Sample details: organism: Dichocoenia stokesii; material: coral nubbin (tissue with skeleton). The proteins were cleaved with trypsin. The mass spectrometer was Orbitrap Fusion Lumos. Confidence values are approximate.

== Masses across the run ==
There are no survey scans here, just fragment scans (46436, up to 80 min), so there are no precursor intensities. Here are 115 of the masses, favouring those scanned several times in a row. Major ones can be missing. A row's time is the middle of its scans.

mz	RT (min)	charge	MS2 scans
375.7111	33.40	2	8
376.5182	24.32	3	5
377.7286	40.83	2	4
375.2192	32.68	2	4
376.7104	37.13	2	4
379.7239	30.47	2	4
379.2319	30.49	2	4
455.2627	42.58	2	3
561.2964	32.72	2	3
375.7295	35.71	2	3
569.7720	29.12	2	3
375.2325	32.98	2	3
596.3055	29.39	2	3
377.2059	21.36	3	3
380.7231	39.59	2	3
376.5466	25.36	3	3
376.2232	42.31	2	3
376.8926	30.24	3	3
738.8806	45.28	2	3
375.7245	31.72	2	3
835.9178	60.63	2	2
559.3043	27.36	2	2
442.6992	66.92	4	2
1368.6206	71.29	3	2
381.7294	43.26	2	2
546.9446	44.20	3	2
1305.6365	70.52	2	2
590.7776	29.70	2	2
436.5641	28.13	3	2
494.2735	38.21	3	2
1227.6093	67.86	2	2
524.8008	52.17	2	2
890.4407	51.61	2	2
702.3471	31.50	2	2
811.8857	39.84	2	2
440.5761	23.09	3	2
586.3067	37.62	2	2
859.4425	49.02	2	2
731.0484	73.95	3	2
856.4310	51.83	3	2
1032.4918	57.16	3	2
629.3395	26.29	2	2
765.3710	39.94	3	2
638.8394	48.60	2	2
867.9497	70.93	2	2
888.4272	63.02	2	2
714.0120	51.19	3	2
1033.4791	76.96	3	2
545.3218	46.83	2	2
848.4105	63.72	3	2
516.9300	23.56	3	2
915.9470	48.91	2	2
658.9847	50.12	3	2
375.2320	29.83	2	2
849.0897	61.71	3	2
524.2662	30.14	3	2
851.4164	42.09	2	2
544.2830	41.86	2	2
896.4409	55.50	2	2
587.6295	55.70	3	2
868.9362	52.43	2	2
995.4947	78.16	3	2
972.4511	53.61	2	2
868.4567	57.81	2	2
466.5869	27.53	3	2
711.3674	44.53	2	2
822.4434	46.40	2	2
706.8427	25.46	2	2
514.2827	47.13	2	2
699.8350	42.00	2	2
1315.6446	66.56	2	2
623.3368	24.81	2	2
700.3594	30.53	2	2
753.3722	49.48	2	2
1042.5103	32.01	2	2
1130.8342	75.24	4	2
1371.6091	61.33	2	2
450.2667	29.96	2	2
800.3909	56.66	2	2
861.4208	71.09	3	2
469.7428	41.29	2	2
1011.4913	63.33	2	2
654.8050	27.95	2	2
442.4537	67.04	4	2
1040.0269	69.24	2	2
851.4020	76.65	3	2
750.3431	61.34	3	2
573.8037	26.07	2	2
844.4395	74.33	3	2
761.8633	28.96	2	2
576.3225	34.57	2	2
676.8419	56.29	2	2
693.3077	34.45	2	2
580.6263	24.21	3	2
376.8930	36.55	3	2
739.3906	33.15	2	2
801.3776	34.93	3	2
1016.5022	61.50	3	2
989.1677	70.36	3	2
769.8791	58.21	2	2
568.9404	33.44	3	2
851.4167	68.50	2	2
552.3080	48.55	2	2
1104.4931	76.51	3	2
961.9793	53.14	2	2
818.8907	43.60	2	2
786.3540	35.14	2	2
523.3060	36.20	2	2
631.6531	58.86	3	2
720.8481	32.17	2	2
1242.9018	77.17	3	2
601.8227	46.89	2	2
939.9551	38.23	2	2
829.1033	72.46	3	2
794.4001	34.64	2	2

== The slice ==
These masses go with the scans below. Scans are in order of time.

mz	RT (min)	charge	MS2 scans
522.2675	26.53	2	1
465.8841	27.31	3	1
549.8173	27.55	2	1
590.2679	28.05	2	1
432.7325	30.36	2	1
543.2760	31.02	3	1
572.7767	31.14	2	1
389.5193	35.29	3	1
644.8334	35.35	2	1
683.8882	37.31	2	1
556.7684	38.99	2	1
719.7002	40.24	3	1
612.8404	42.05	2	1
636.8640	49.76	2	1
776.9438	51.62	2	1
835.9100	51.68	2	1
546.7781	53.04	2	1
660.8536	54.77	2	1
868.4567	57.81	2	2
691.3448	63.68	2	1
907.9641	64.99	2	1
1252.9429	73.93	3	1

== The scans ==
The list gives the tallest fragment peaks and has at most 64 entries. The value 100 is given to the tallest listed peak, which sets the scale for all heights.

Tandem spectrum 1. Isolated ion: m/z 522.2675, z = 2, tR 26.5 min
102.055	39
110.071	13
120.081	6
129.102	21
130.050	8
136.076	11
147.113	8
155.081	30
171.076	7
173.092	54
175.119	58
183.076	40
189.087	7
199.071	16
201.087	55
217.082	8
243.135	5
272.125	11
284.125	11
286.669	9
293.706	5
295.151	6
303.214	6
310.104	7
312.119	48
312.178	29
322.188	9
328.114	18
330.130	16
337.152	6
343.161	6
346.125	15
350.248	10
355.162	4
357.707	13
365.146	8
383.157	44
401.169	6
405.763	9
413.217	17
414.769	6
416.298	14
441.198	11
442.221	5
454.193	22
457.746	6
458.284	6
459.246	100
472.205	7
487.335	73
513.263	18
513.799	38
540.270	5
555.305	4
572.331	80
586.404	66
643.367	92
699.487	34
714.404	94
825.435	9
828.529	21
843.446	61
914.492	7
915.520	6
Peptide: EAEAAIFHR - high, 99%
Assignments:
* 175.119 = y1
* 312.178 = y2
* 459.246 = y3
* 572.331 = y4
* 286.669 = y4²⁺
* 643.367 = y5
* 322.188 = y5²⁺
* 714.404 = y6
* 357.707 = y6²⁺
* 843.446 = y7
* 914.492 = y8
* 457.746 = y8²⁺
* 201.087 = b2
* 330.130 = b3
* 401.169 = b4
* 472.205 = b5
* 295.151 = y2-NH3
* 442.221 = y3-NH3
* 555.305 = y4-NH3
* 825.435 = y7-H2O
* 183.076 = b2-H2O
* 312.119 = b3-H2O
* 383.157 = b4-H2O
* 454.193 = b5-H2O
* 102.055 = a1
* 173.092 = a2
* 513.263 = parent-H2O²⁺
* 272.125 = int AEA
* 343.161 = int AEAA
* 110.071 = Imm-H
* 120.081 = Imm-F
Probable second peptide in the scan: TDEIVALKR/2 at m/z 522.81, with b2 217.082, y2 303.214, b3 346.125, y3 416.298, y4 487.335, y5 586.404, y6 699.487, y7 828.529

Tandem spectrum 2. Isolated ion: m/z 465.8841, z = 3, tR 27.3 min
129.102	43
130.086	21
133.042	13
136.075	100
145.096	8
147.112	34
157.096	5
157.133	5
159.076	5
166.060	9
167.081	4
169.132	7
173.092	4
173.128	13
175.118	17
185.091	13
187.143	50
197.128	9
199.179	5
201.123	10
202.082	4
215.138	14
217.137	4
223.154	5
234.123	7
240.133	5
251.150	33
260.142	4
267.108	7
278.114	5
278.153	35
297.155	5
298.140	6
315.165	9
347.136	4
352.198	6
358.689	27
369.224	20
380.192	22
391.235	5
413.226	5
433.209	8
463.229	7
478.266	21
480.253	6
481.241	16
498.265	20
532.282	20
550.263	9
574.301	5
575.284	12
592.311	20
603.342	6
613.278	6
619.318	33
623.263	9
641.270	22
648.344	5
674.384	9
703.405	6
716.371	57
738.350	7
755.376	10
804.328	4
Peptide: IHETC(cam)YNSIMK - high, 99%
Assignments:
* 147.112 = y1
* 278.153 = y2
* 391.235 = y3
* 478.266 = y4
* 592.311 = y5
* 755.376 = y6
* 251.150 = b2
* 380.192 = b3
* 481.241 = b4
* 641.270 = b5
* 804.328 = b6
* 129.102 = y1-H2O
* 130.086 = y1-NH3
* 260.142 = y2-H2O
* 574.301 = y5-H2O
* 575.284 = y5-NH3
* 738.350 = y6-NH3
* 463.229 = b4-H2O
* 623.263 = b5-H2O
* 223.154 = a2
* 352.198 = a3
* 613.278 = a5
* 173.128 = int SI-CO
* 201.123 = int SI
* 202.082 = int NS
* 267.108 = int HE
* 278.114 = int YN
* 297.155 = int NSI-H2O
* 315.165 = int NSI
* 133.042 = Imm-C(cam)
* 136.075 = Imm-Y

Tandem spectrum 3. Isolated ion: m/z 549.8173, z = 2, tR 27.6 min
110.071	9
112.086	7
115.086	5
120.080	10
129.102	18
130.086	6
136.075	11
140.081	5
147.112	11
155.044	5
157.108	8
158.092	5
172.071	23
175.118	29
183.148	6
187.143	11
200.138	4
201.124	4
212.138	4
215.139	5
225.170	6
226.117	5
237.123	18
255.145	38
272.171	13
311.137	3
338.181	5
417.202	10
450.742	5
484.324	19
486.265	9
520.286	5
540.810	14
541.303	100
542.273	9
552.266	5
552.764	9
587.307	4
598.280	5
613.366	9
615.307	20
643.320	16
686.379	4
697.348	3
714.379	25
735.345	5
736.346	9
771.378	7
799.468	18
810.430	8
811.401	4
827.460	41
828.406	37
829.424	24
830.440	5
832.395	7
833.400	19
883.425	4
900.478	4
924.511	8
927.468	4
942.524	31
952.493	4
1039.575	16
Peptide: RVSE(me)EVLPR - fairly high, 85%
Assignments:
* 175.118 = y1
* 272.171 = y2
* 484.324 = y4
* 613.366 = y5
* 942.524 = y8
* 486.265 = b4
* 615.307 = b5
* 714.379 = b6
* 827.460 = b7
* 924.511 = b8
* 157.108 = y1-H2O
* 158.092 = y1-NH3
* 255.145 = y2-NH3
* 598.280 = b5-NH3
* 697.348 = b6-NH3
* 810.430 = b7-NH3
* 686.379 = a6
* 799.468 = a7
* 540.810 = parent-H2O²⁺
* 541.303 = parent-NH3²⁺
* 112.086 = Imm-R-NH3

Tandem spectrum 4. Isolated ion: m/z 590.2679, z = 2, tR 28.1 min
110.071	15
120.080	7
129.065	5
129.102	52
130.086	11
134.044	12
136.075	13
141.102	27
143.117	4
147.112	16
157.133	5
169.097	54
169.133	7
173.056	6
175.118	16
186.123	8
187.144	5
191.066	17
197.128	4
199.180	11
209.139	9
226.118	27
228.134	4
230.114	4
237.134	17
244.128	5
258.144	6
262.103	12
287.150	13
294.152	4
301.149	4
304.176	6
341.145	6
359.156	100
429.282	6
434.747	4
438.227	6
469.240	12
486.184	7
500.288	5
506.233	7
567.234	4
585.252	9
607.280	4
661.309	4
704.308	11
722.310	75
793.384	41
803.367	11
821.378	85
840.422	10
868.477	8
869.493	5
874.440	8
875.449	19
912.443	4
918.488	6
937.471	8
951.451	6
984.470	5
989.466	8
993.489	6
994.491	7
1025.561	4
Peptide: HVGPDTDVPAGD - high, 99%
Assignments:
* 134.044 = y1
* 191.066 = y2
* 262.103 = y3
* 359.156 = y4
* 237.134 = b2
* 294.152 = b3
* 506.233 = b5
* 607.280 = b6
* 722.310 = b7
* 821.378 = b8
* 989.466 = b10
* 173.056 = y2-H2O
* 341.145 = y4-H2O
* 803.367 = b8-H2O
* 209.139 = a2
* 793.384 = a8
* 129.065 = int AG
* 141.102 = int PA-CO
* 169.097 = int PA
* 169.133 = int VP-CO
* 197.128 = int VP
* 226.118 = int PAG
* 110.071 = Imm-H

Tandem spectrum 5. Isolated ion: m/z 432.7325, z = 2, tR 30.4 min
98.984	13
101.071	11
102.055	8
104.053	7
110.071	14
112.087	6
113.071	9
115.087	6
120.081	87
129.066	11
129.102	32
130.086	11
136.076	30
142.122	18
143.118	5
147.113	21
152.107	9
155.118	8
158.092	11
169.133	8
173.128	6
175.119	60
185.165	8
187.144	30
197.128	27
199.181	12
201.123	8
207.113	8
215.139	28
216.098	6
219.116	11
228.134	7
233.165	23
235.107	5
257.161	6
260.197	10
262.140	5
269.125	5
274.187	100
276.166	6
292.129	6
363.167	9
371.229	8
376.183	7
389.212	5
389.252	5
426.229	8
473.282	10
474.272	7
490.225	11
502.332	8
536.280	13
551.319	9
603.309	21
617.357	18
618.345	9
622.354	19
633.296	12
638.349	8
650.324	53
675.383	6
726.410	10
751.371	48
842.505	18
Peptide: LTNFDVR - high, 99%
Assignments:
* 175.119 = y1
* 274.187 = y2
* 389.212 = y3
* 536.280 = y4
* 650.324 = y5
* 751.371 = y6
* 376.183 = y6²⁺
* 215.139 = b2
* 158.092 = y1-NH3
* 257.161 = y2-NH3
* 633.296 = y5-NH3
* 197.128 = b2-H2O
* 187.144 = a2
* 216.098 = int TN
* 363.167 = int TNF
* 112.087 = Imm-R-NH3
* 120.081 = Imm-F

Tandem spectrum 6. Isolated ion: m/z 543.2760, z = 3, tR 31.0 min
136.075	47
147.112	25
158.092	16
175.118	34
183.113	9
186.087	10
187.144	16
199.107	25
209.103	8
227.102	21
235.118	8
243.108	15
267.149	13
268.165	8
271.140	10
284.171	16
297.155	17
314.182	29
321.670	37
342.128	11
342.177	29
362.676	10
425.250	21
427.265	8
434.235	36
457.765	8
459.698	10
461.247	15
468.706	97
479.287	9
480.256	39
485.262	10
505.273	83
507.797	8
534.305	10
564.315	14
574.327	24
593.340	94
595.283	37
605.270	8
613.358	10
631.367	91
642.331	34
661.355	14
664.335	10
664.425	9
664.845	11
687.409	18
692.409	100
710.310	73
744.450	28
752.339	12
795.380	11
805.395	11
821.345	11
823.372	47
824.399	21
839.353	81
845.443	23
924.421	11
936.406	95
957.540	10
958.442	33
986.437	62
Peptide: KPQAPAVPEDDGFTR - high, 99%
Assignments:
* 175.118 = y1
* 480.256 = y4
* 595.283 = y5
* 710.310 = y6
* 839.353 = y7
* 936.406 = y8
* 468.706 = y8²⁺
* 425.250 = b4
* 593.340 = b6
* 692.409 = b7
* 158.092 = y1-NH3
* 821.345 = y7-H2O
* 459.698 = y8-H2O²⁺
* 505.273 = b5-NH3
* 199.107 = int PE-CO
* 227.102 = int PE
* 268.165 = int PAV
* 297.155 = int PQA
* 342.128 = int PED
* 564.315 = int PQAPAV
Probable second peptide in the scan: ADRDFFAYHASTAR/3 at m/z 543.26, with y4 434.235, b5 605.270, y6 642.331, b6 752.339, y7 805.395, b7 823.372, b8 986.437

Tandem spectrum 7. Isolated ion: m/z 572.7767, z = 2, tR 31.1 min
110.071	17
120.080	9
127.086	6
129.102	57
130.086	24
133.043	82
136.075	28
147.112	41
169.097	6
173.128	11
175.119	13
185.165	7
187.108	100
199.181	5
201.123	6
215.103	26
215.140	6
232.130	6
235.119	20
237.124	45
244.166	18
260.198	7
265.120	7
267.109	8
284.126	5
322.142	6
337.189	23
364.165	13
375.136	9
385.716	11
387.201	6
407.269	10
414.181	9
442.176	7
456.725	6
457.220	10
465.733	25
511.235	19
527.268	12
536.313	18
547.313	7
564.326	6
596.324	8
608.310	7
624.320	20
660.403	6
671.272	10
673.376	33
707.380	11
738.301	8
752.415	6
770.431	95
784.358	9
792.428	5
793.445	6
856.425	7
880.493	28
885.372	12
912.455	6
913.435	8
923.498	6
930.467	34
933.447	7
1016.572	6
Peptide: DVC(cam)PHEFIK - high, 99%
Assignments:
* 147.112 = y1
* 260.198 = y2
* 407.269 = y3
* 536.313 = y4
* 673.376 = y5
* 337.189 = y5²⁺
* 770.431 = y6
* 385.716 = y6²⁺
* 930.467 = y7
* 465.733 = y7²⁺
* 215.103 = b2
* 375.136 = b3
* 738.301 = b6
* 885.372 = b7
* 129.102 = y1-H2O
* 130.086 = y1-NH3
* 752.415 = y6-H2O
* 912.455 = y7-H2O
* 913.435 = y7-NH3
* 456.725 = y7-H2O²⁺
* 457.220 = y7-NH3²⁺
* 187.108 = a2
* 235.119 = int PH
* 267.109 = int HE
* 364.165 = int PHE
* 414.181 = int HEF
* 511.235 = int PHEF
* 527.268 = int HEFI
* 624.320 = int PHEFI
* 110.071 = Imm-H
* 120.080 = Imm-F
* 133.043 = Imm-C(cam)

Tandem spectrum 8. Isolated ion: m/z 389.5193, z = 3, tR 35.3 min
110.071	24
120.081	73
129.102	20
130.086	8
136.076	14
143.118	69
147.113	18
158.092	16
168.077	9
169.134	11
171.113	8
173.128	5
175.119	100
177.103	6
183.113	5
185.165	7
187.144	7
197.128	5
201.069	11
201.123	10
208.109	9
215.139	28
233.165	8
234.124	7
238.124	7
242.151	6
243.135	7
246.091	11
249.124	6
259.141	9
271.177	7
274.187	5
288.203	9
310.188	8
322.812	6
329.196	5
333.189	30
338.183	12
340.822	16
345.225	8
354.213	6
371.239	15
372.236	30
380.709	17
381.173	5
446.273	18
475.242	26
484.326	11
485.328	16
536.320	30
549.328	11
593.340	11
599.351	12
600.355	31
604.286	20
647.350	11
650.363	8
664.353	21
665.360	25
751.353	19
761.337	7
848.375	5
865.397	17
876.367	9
Peptide: GLMNFEHYR - high, 99%
Assignments:
* 175.119 = y1
* 338.183 = y2
* 475.242 = y3
* 238.124 = y3²⁺
* 604.286 = y4
* 751.353 = y5
* 865.397 = y6
* 171.113 = b2
* 158.092 = y1-NH3
* 848.375 = y6-NH3
* 143.118 = a2
* 246.091 = int MN
* 110.071 = Imm-H
* 120.081 = Imm-F
* 136.076 = Imm-Y

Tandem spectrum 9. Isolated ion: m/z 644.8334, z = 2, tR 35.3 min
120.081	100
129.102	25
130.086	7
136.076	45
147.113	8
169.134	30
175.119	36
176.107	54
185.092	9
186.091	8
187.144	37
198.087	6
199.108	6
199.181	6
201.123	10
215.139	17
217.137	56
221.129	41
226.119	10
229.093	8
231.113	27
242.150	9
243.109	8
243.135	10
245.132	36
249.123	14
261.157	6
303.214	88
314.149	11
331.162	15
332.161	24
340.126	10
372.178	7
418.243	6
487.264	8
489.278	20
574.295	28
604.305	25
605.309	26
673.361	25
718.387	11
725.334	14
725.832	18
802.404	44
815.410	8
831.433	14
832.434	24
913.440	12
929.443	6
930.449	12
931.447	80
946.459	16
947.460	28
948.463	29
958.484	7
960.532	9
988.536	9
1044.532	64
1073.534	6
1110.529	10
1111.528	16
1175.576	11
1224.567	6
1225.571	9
Peptide: IMIEEVSRAQP(ox) - low, 55%
Assignments:
* 331.162 = y3
* 574.295 = y5
* 673.361 = y6
* 931.447 = y8
* 1044.532 = y9
* 1175.576 = y10
* 245.132 = b2
* 487.264 = b4
* 802.404 = b7
* 913.440 = y8-H2O
* 217.137 = a2
* 372.178 = int IEE

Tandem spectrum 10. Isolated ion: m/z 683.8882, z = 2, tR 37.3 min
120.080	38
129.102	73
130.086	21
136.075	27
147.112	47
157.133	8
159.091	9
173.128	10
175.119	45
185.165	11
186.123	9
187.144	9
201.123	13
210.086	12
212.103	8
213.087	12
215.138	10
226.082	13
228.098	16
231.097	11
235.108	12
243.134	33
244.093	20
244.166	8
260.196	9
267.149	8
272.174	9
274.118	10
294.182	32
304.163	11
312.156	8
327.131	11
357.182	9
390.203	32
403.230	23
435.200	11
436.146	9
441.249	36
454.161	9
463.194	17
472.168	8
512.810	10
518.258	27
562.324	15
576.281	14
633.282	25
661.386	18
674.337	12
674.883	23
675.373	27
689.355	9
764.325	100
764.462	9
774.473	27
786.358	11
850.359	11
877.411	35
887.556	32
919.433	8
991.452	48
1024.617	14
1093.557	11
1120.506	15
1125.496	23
Peptide: QDVHLLVTNSLK - high, 99%
Assignments:
* 147.112 = y1
* 260.196 = y2
* 562.324 = y5
* 661.386 = y6
* 774.473 = y7
* 887.556 = y8
* 1024.617 = y9
* 512.810 = y9²⁺
* 244.093 = b2
* 403.230 = b7²⁺
* 129.102 = y1-H2O
* 130.086 = y1-NH3
* 226.082 = b2-H2O
* 463.194 = b4-NH3
* 576.281 = b5-NH3
* 689.355 = b6-NH3
* 674.883 = parent-H2O²⁺
* 675.373 = parent-NH3²⁺

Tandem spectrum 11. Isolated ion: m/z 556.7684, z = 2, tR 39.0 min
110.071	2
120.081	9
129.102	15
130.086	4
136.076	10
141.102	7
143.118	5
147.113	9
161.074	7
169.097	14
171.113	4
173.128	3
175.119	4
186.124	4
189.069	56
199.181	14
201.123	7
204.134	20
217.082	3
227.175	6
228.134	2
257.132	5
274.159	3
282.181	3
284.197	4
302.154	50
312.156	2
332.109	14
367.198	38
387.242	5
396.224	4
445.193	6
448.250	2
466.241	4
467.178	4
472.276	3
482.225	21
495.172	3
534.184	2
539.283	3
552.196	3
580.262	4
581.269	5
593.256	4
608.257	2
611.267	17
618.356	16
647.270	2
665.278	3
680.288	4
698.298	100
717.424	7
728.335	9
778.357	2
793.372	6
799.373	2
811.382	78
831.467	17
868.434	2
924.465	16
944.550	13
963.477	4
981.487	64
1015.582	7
Peptide: MGLLSEDYGK - high, 99%
Assignments:
* 147.113 = y1
* 204.134 = y2
* 367.198 = y3
* 482.225 = y4
* 611.267 = y5
* 698.298 = y6
* 811.382 = y7
* 924.465 = y8
* 981.487 = y9
* 189.069 = b2
* 302.154 = b3
* 129.102 = y1-H2O
* 130.086 = y1-NH3
* 186.124 = y2-H2O
* 593.256 = y5-H2O
* 680.288 = y6-H2O
* 793.372 = y7-H2O
* 963.477 = y9-H2O
* 728.335 = b7-H2O
* 161.074 = a2
* 274.159 = a3
* 143.118 = int GL-CO
* 171.113 = int GL
* 173.128 = int LS-CO
* 199.181 = int LL-CO
* 201.123 = int LS
* 217.082 = int SE
* 227.175 = int LL
* 284.197 = int GLL
* 332.109 = int SED
* 445.193 = int LSED
* 495.172 = int SEDY
* 136.076 = Imm-Y

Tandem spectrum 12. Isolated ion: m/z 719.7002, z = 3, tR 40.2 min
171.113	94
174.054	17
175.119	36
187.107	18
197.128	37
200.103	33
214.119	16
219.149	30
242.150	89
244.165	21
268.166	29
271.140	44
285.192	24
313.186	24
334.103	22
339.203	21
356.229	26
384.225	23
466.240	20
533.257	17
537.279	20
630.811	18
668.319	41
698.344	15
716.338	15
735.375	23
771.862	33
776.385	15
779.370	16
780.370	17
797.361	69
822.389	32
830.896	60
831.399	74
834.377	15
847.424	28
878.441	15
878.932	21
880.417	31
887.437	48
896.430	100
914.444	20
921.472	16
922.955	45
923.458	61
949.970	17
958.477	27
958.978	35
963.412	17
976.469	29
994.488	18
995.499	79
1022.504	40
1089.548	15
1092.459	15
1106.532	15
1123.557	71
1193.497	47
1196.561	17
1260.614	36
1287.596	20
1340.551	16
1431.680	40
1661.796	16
Peptide: LGAAALTQGNHQVVEMAYQR - high, 99%
Assignments:
* 175.119 = y1
* 466.240 = y3
* 537.279 = y4
* 668.319 = y5
* 797.361 = y6
* 896.430 = y7
* 995.499 = y8
* 1123.557 = y9
* 1260.614 = y10
* 630.811 = y10²⁺
* 1431.680 = y12
* 716.338 = y12²⁺
* 780.370 = y13²⁺
* 830.896 = y14²⁺
* 887.437 = y15²⁺
* 922.955 = y16²⁺
* 958.477 = y17²⁺
* 1022.504 = y19²⁺
* 171.113 = b2
* 242.150 = b3
* 313.186 = b4
* 384.225 = b5
* 1106.532 = y9-NH3
* 771.862 = y13-NH3²⁺
* 822.389 = y14-NH3²⁺
* 878.441 = y15-H2O²⁺
* 878.932 = y15-NH3²⁺
* 914.444 = y16-NH3²⁺
* 949.970 = y17-NH3²⁺
* 285.192 = a4
* 356.229 = a5
* 200.103 = int GAA
* 214.119 = int AAA
* 271.140 = int GAAA
* 831.399 = y14²⁺+i
* 923.458 = y16²⁺+i
* 958.978 = y17²⁺+i

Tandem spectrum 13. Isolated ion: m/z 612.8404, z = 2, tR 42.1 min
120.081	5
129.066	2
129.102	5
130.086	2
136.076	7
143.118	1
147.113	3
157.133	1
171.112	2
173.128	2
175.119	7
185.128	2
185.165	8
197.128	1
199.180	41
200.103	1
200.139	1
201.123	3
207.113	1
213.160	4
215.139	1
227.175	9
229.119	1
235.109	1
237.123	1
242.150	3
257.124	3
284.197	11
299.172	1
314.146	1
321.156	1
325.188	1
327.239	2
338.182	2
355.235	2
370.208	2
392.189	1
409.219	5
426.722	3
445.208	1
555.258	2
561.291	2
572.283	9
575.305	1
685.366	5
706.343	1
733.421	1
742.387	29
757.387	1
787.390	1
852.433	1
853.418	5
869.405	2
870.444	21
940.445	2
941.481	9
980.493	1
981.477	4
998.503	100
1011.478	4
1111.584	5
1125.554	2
Peptide: LIGAQGLYAYR - high, 99%
Assignments:
* 175.119 = y1
* 338.182 = y2
* 409.219 = y3
* 572.283 = y4
* 685.366 = y5
* 742.387 = y6
* 870.444 = y7
* 941.481 = y8
* 998.503 = y9
* 1111.584 = y10
* 227.175 = b2
* 284.197 = b3
* 355.235 = b4
* 321.156 = y2-NH3
* 392.189 = y3-NH3
* 555.258 = y4-NH3
* 853.418 = y7-NH3
* 981.477 = y9-NH3
* 199.180 = a2
* 327.239 = a4
* 129.066 = int GA
* 143.118 = int IG-CO
* 171.112 = int IG
* 200.103 = int AQ
* 207.113 = int YA-CO
* 235.109 = int YA
* 242.150 = int IGA
* 257.124 = int GAQ
* 299.172 = int QGL
* 314.146 = int GAQG
* 370.208 = int IGAQ
* 136.076 = Imm-Y
Probable second peptide in the scan: VLAAYMEEVAK/2 at m/z 612.32, with y1 147.113, b2 213.160, y5 575.305, y6 706.343, y7 869.405, y8 940.445, y9 1011.478

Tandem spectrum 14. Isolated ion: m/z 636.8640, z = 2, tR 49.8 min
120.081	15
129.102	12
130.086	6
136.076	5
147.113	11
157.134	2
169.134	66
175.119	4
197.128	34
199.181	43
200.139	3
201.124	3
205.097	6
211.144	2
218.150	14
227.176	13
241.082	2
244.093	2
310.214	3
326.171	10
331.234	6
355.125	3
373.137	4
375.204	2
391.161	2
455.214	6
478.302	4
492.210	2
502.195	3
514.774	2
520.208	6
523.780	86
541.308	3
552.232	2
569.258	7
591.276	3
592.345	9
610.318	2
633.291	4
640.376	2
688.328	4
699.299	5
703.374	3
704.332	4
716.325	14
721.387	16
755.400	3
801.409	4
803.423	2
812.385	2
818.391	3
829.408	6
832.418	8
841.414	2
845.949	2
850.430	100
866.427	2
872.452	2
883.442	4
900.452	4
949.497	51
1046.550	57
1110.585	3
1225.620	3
Peptide: LLPVEENFLAK - high, 99%
Assignments:
* 147.113 = y1
* 218.150 = y2
* 331.234 = y3
* 478.302 = y4
* 592.345 = y5
* 721.387 = y6
* 850.430 = y7
* 949.497 = y8
* 1046.550 = y9
* 523.780 = y9²⁺
* 227.176 = b2
* 129.102 = y1-H2O
* 130.086 = y1-NH3
* 200.139 = y2-H2O
* 201.124 = y2-NH3
* 703.374 = y6-H2O
* 832.418 = y7-H2O
* 514.774 = y9-H2O²⁺
* 199.181 = a2
* 169.134 = int PV-CO
* 197.128 = int PV
* 211.144 = int LP
* 244.093 = int EN
* 310.214 = int LPV
* 326.171 = int PVE
* 355.125 = int EEN-H2O
* 373.137 = int EEN
* 375.204 = int NFL
* 391.161 = int ENF
* 455.214 = int PVEE
* 569.258 = int PVEEN
* 716.325 = int PVEENF
* 120.081 = Imm-F

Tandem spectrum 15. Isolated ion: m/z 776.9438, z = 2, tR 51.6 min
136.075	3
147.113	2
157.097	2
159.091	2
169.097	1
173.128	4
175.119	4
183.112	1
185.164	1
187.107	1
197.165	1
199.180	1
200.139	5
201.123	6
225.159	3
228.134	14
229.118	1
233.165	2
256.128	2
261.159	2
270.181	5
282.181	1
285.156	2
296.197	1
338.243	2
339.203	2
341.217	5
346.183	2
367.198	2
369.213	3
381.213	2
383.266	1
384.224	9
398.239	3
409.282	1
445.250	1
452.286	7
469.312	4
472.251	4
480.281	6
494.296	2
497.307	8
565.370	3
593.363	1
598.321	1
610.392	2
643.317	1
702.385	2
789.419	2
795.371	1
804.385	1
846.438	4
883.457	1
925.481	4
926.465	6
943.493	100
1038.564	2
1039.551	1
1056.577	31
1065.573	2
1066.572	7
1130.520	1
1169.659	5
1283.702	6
Peptide: GVINILPGSGSVVGNGI - fairly high, 90%
Assignments:
* 702.385 = y8
* 789.419 = y9
* 846.438 = y10
* 943.493 = y11
* 1056.577 = y12
* 1169.659 = y13
* 1283.702 = y14
* 157.097 = b2
* 270.181 = b3
* 384.224 = b4
* 497.307 = b5
* 610.392 = b6
* 285.156 = y3-H2O
* 925.481 = y11-H2O
* 926.465 = y11-NH3
* 1038.564 = y12-H2O
* 1039.551 = y12-NH3
* 367.198 = b4-NH3
* 480.281 = b5-NH3
* 593.363 = b6-NH3
* 169.097 = int SV-H2O
* 187.107 = int SV
* 200.139 = int IN-CO
* 228.134 = int IN
* 341.217 = int INI

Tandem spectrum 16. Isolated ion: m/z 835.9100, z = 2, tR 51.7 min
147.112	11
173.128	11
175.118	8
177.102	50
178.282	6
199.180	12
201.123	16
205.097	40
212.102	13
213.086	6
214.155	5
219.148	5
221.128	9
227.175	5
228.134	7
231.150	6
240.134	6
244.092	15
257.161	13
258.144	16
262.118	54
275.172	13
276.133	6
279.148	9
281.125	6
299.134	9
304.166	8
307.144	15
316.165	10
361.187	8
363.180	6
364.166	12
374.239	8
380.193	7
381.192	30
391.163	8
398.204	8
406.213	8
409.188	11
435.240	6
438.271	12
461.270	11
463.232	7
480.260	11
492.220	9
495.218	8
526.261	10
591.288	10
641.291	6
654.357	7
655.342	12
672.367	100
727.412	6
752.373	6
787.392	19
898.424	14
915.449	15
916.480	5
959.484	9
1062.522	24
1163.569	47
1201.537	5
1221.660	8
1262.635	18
Peptide: GFGFVTFQDPNSVQK - high, 99%
Assignments:
* 147.112 = y1
* 275.172 = y2
* 374.239 = y3
* 461.270 = y4
* 672.367 = y6
* 787.392 = y7
* 915.449 = y8
* 1062.522 = y9
* 1163.569 = y10
* 1262.635 = y11
* 205.097 = b2
* 262.118 = b3
* 409.188 = b4
* 257.161 = y2-H2O
* 258.144 = y2-NH3
* 654.357 = y6-H2O
* 655.342 = y6-NH3
* 898.424 = y8-NH3
* 591.288 = b6-H2O
* 177.102 = a2
* 381.192 = a4
* 173.128 = int VT-CO
* 201.123 = int VT
* 212.102 = int PN
* 213.086 = int DP
* 228.134 = int VQ
* 244.092 = int QD
* 276.133 = int FQ
* 281.125 = int PNS-H2O
* 299.134 = int PNS
* 304.166 = int GFV
* 391.163 = int FQD
* 398.204 = int PNSV
* 526.261 = int PNSVQ

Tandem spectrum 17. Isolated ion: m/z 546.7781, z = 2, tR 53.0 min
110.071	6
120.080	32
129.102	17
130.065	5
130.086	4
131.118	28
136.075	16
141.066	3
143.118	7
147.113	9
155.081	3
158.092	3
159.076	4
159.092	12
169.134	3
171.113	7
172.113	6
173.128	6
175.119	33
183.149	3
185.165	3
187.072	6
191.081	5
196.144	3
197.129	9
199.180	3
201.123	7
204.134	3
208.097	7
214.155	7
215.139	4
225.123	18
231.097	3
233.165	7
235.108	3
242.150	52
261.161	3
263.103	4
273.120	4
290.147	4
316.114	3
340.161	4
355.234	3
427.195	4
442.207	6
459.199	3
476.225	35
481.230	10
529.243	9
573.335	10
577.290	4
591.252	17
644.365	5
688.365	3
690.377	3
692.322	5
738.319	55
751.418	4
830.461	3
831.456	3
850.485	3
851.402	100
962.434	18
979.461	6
Peptide: LQIFDWDR - high, 99%
Assignments:
* 175.119 = y1
* 290.147 = y2
* 476.225 = y3
* 591.252 = y4
* 738.319 = y5
* 851.402 = y6
* 979.461 = y7
* 242.150 = b2
* 355.234 = b3
* 158.092 = y1-NH3
* 273.120 = y2-NH3
* 459.199 = y3-NH3
* 962.434 = y7-NH3
* 481.230 = y7-H2O²⁺
* 225.123 = b2-NH3
* 214.155 = a2
* 233.165 = int IF-CO
* 235.108 = int FD-CO
* 261.161 = int IF
* 263.103 = int FD
* 120.080 = Imm-F
* 159.092 = Imm-W

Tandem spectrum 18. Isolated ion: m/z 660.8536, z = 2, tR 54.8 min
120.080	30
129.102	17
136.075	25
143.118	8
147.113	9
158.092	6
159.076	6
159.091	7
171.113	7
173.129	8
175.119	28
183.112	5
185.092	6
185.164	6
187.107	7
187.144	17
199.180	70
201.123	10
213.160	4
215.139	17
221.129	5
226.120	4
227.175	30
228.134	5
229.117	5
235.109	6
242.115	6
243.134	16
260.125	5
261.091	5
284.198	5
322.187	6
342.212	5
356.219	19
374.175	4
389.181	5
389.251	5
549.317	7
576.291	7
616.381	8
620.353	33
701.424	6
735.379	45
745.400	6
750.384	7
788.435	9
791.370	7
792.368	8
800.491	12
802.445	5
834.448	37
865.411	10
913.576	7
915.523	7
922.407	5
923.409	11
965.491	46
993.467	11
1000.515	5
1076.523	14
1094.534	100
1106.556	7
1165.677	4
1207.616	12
Peptide: IIEMVDANIFR - high, 99%
Assignments:
* 175.119 = y1
* 322.187 = y2
* 549.317 = y4
* 620.353 = y5
* 735.379 = y6
* 834.448 = y7
* 965.491 = y8
* 1094.534 = y9
* 1207.616 = y10
* 227.175 = b2
* 356.219 = b3
* 158.092 = y1-NH3
* 1076.523 = y9-H2O
* 199.180 = a2
* 215.139 = int IE-CO
* 228.134 = int NI
* 243.134 = int IE
* 261.091 = int EM
* 374.175 = int IEM
* 120.080 = Imm-F

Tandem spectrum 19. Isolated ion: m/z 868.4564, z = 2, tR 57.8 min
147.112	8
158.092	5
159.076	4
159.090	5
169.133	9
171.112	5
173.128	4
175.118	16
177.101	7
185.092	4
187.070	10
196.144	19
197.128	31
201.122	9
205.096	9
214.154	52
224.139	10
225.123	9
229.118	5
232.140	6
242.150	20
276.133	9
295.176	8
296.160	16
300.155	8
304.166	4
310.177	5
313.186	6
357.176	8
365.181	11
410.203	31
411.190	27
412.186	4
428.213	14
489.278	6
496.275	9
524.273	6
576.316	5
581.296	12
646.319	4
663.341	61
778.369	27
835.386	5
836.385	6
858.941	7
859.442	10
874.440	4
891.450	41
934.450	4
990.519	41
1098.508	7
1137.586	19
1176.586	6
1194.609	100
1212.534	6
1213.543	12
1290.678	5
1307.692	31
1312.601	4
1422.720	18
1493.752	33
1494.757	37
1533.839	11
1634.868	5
Peptide: NVVDVAFVIDSSGSIGR as its M+1 isotope - high, 99%
Assignments:
* 175.118 = y1
* 232.140 = y2
* 489.278 = y5
* 663.341 = y7
* 778.369 = y8
* 891.450 = y9
* 990.519 = y10
* 1137.586 = y11
* 1307.692 = y13
* 1422.720 = y14
* 313.186 = b3
* 428.213 = b4
* 158.092 = y1-NH3
* 646.319 = y7-NH3
* 295.176 = b3-H2O
* 296.160 = b3-NH3
* 410.203 = b4-H2O
* 411.190 = b4-NH3
* 581.296 = b6-NH3
* 858.941 = parent-H2O²⁺
* 859.442 = parent-NH3²⁺
* 171.112 = int VA
* 173.128 = int SI-CO
* 201.122 = int SI
* 229.118 = int ID

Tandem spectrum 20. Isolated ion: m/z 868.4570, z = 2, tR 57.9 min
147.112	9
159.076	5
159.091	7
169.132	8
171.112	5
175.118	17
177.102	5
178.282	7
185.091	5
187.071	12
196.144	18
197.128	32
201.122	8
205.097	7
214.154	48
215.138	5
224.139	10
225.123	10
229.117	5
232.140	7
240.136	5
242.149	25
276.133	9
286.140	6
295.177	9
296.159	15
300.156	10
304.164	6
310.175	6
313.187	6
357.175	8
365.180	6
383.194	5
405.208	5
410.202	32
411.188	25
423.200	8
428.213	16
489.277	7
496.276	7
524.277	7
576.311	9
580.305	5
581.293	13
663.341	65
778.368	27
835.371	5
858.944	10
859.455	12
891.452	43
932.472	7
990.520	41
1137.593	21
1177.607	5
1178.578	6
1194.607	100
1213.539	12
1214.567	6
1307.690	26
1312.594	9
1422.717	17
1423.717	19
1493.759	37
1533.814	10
Peptide: NVVDVAFVIDSSGSIGR as its M+1 isotope - high, 99%
Assignments:
* 175.118 = y1
* 232.140 = y2
* 489.277 = y5
* 576.311 = y6
* 663.341 = y7
* 778.368 = y8
* 891.452 = y9
* 990.520 = y10
* 1137.593 = y11
* 1307.690 = y13
* 1422.717 = y14
* 313.187 = b3
* 428.213 = b4
* 295.177 = b3-H2O
* 296.159 = b3-NH3
* 410.202 = b4-H2O
* 411.188 = b4-NH3
* 580.305 = b6-H2O
* 581.293 = b6-NH3
* 858.944 = parent-H2O²⁺
* 171.112 = int VA
* 201.122 = int SI
* 229.117 = int ID
* 286.140 = int DVA
* 1423.717 = y14+i

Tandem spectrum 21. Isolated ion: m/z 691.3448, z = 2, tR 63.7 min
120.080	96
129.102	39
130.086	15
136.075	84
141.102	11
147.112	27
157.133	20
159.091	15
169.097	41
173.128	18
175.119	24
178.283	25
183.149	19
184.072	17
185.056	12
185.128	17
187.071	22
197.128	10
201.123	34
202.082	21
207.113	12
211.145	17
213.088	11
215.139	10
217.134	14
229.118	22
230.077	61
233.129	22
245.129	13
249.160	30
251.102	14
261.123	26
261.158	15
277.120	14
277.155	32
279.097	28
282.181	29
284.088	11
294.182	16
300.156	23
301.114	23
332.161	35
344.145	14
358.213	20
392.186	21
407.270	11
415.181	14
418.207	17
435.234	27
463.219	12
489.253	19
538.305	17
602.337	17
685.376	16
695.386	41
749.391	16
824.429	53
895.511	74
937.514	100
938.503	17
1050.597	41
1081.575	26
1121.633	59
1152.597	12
Peptide: NDAGEPLFMLFK - high, 99%
Assignments:
* 147.112 = y1
* 294.182 = y2
* 407.270 = y3
* 538.305 = y4
* 685.376 = y5
* 895.511 = y7
* 1081.575 = y9
* 230.077 = b2
* 301.114 = b3
* 129.102 = y1-H2O
* 130.086 = y1-NH3
* 277.155 = y2-NH3
* 284.088 = b3-NH3
* 202.082 = a2
* 358.213 = int PLF
* 489.253 = int PLFM
* 602.337 = int PLFML
* 120.080 = Imm-F

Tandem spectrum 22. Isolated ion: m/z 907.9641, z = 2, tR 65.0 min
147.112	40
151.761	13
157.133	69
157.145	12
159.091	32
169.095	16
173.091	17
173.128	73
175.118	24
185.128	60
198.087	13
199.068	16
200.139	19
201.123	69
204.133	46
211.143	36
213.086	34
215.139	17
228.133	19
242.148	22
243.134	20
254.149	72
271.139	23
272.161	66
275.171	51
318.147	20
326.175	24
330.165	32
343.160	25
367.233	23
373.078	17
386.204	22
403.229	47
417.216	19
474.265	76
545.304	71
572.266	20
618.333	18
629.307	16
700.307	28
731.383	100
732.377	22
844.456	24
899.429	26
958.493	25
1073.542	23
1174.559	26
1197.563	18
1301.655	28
Peptide: ALSLEDLDNIWAAQAGK - high, 99%
Assignments:
* 147.112 = y1
* 204.133 = y2
* 275.171 = y3
* 403.229 = y4
* 474.265 = y5
* 545.304 = y6
* 731.383 = y7
* 844.456 = y8
* 958.493 = y9
* 1073.542 = y10
* 1301.655 = y12
* 185.128 = b2
* 272.161 = b3
* 629.307 = b6
* 386.204 = y4-NH3
* 254.149 = b3-H2O
* 367.233 = b4-H2O
* 157.133 = a2
* 173.128 = int LS-CO
* 200.139 = int NI-CO
* 201.123 = int LS
* 215.139 = int LE-CO
* 228.133 = int NI
* 243.134 = int LE
* 271.139 = int AAQ
* 330.165 = int SLE
* 343.160 = int LDN
* 159.091 = Imm-W

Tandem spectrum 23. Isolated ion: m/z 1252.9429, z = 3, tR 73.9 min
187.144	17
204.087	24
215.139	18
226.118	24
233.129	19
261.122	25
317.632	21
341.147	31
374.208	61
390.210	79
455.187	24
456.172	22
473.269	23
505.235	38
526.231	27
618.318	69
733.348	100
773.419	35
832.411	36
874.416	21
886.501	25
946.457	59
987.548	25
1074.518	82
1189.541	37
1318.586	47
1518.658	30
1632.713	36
Peptide: TLPYLVSNVIELLDVDPQDNAEEDGANVDLDSQR - fairly high, 90%
Assignments:
* 390.210 = y3
* 505.235 = y4
* 618.318 = y5
* 733.348 = y6
* 832.411 = y7
* 946.457 = y8
* 1074.518 = y10
* 1189.541 = y11
* 1318.586 = y12
* 1518.658 = y14
* 1632.713 = y15
* 215.139 = b2
* 987.548 = b9
* 187.144 = a2
* 226.118 = int PQ
* 233.129 = int PY-CO
* 261.122 = int PY
* 341.147 = int DPQ
* 374.208 = int LPY
* 455.187 = int PQDN
* 456.172 = int DPQD

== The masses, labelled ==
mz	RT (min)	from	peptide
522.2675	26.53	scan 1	EAEAAIFHR
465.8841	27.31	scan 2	IHETC(cam)YNSIMK
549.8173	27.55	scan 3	RVSE(me)EVLPR
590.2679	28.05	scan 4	HVGPDTDVPAGD
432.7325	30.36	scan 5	LTNFDVR
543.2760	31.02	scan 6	KPQAPAVPEDDGFTR
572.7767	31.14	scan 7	DVC(cam)PHEFIK
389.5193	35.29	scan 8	GLMNFEHYR
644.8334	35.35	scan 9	IMIEEVSRAQP(ox) (uncertain)
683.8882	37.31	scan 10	QDVHLLVTNSLK
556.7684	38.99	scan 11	MGLLSEDYGK
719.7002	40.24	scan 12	LGAAALTQGNHQVVEMAYQR
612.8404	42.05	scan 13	LIGAQGLYAYR
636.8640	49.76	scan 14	LLPVEENFLAK
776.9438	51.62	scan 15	GVINILPGSGSVVGNGI
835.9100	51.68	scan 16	GFGFVTFQDPNSVQK
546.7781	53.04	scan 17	LQIFDWDR
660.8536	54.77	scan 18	IIEMVDANIFR
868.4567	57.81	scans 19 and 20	NVVDVAFVIDSSGSIGR as its M+1 isotope
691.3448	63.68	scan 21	NDAGEPLFMLFK
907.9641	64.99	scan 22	ALSLEDLDNIWAAQAGK
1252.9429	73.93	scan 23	TLPYLVSNVIELLDVDPQDNAEEDGANVDLDSQR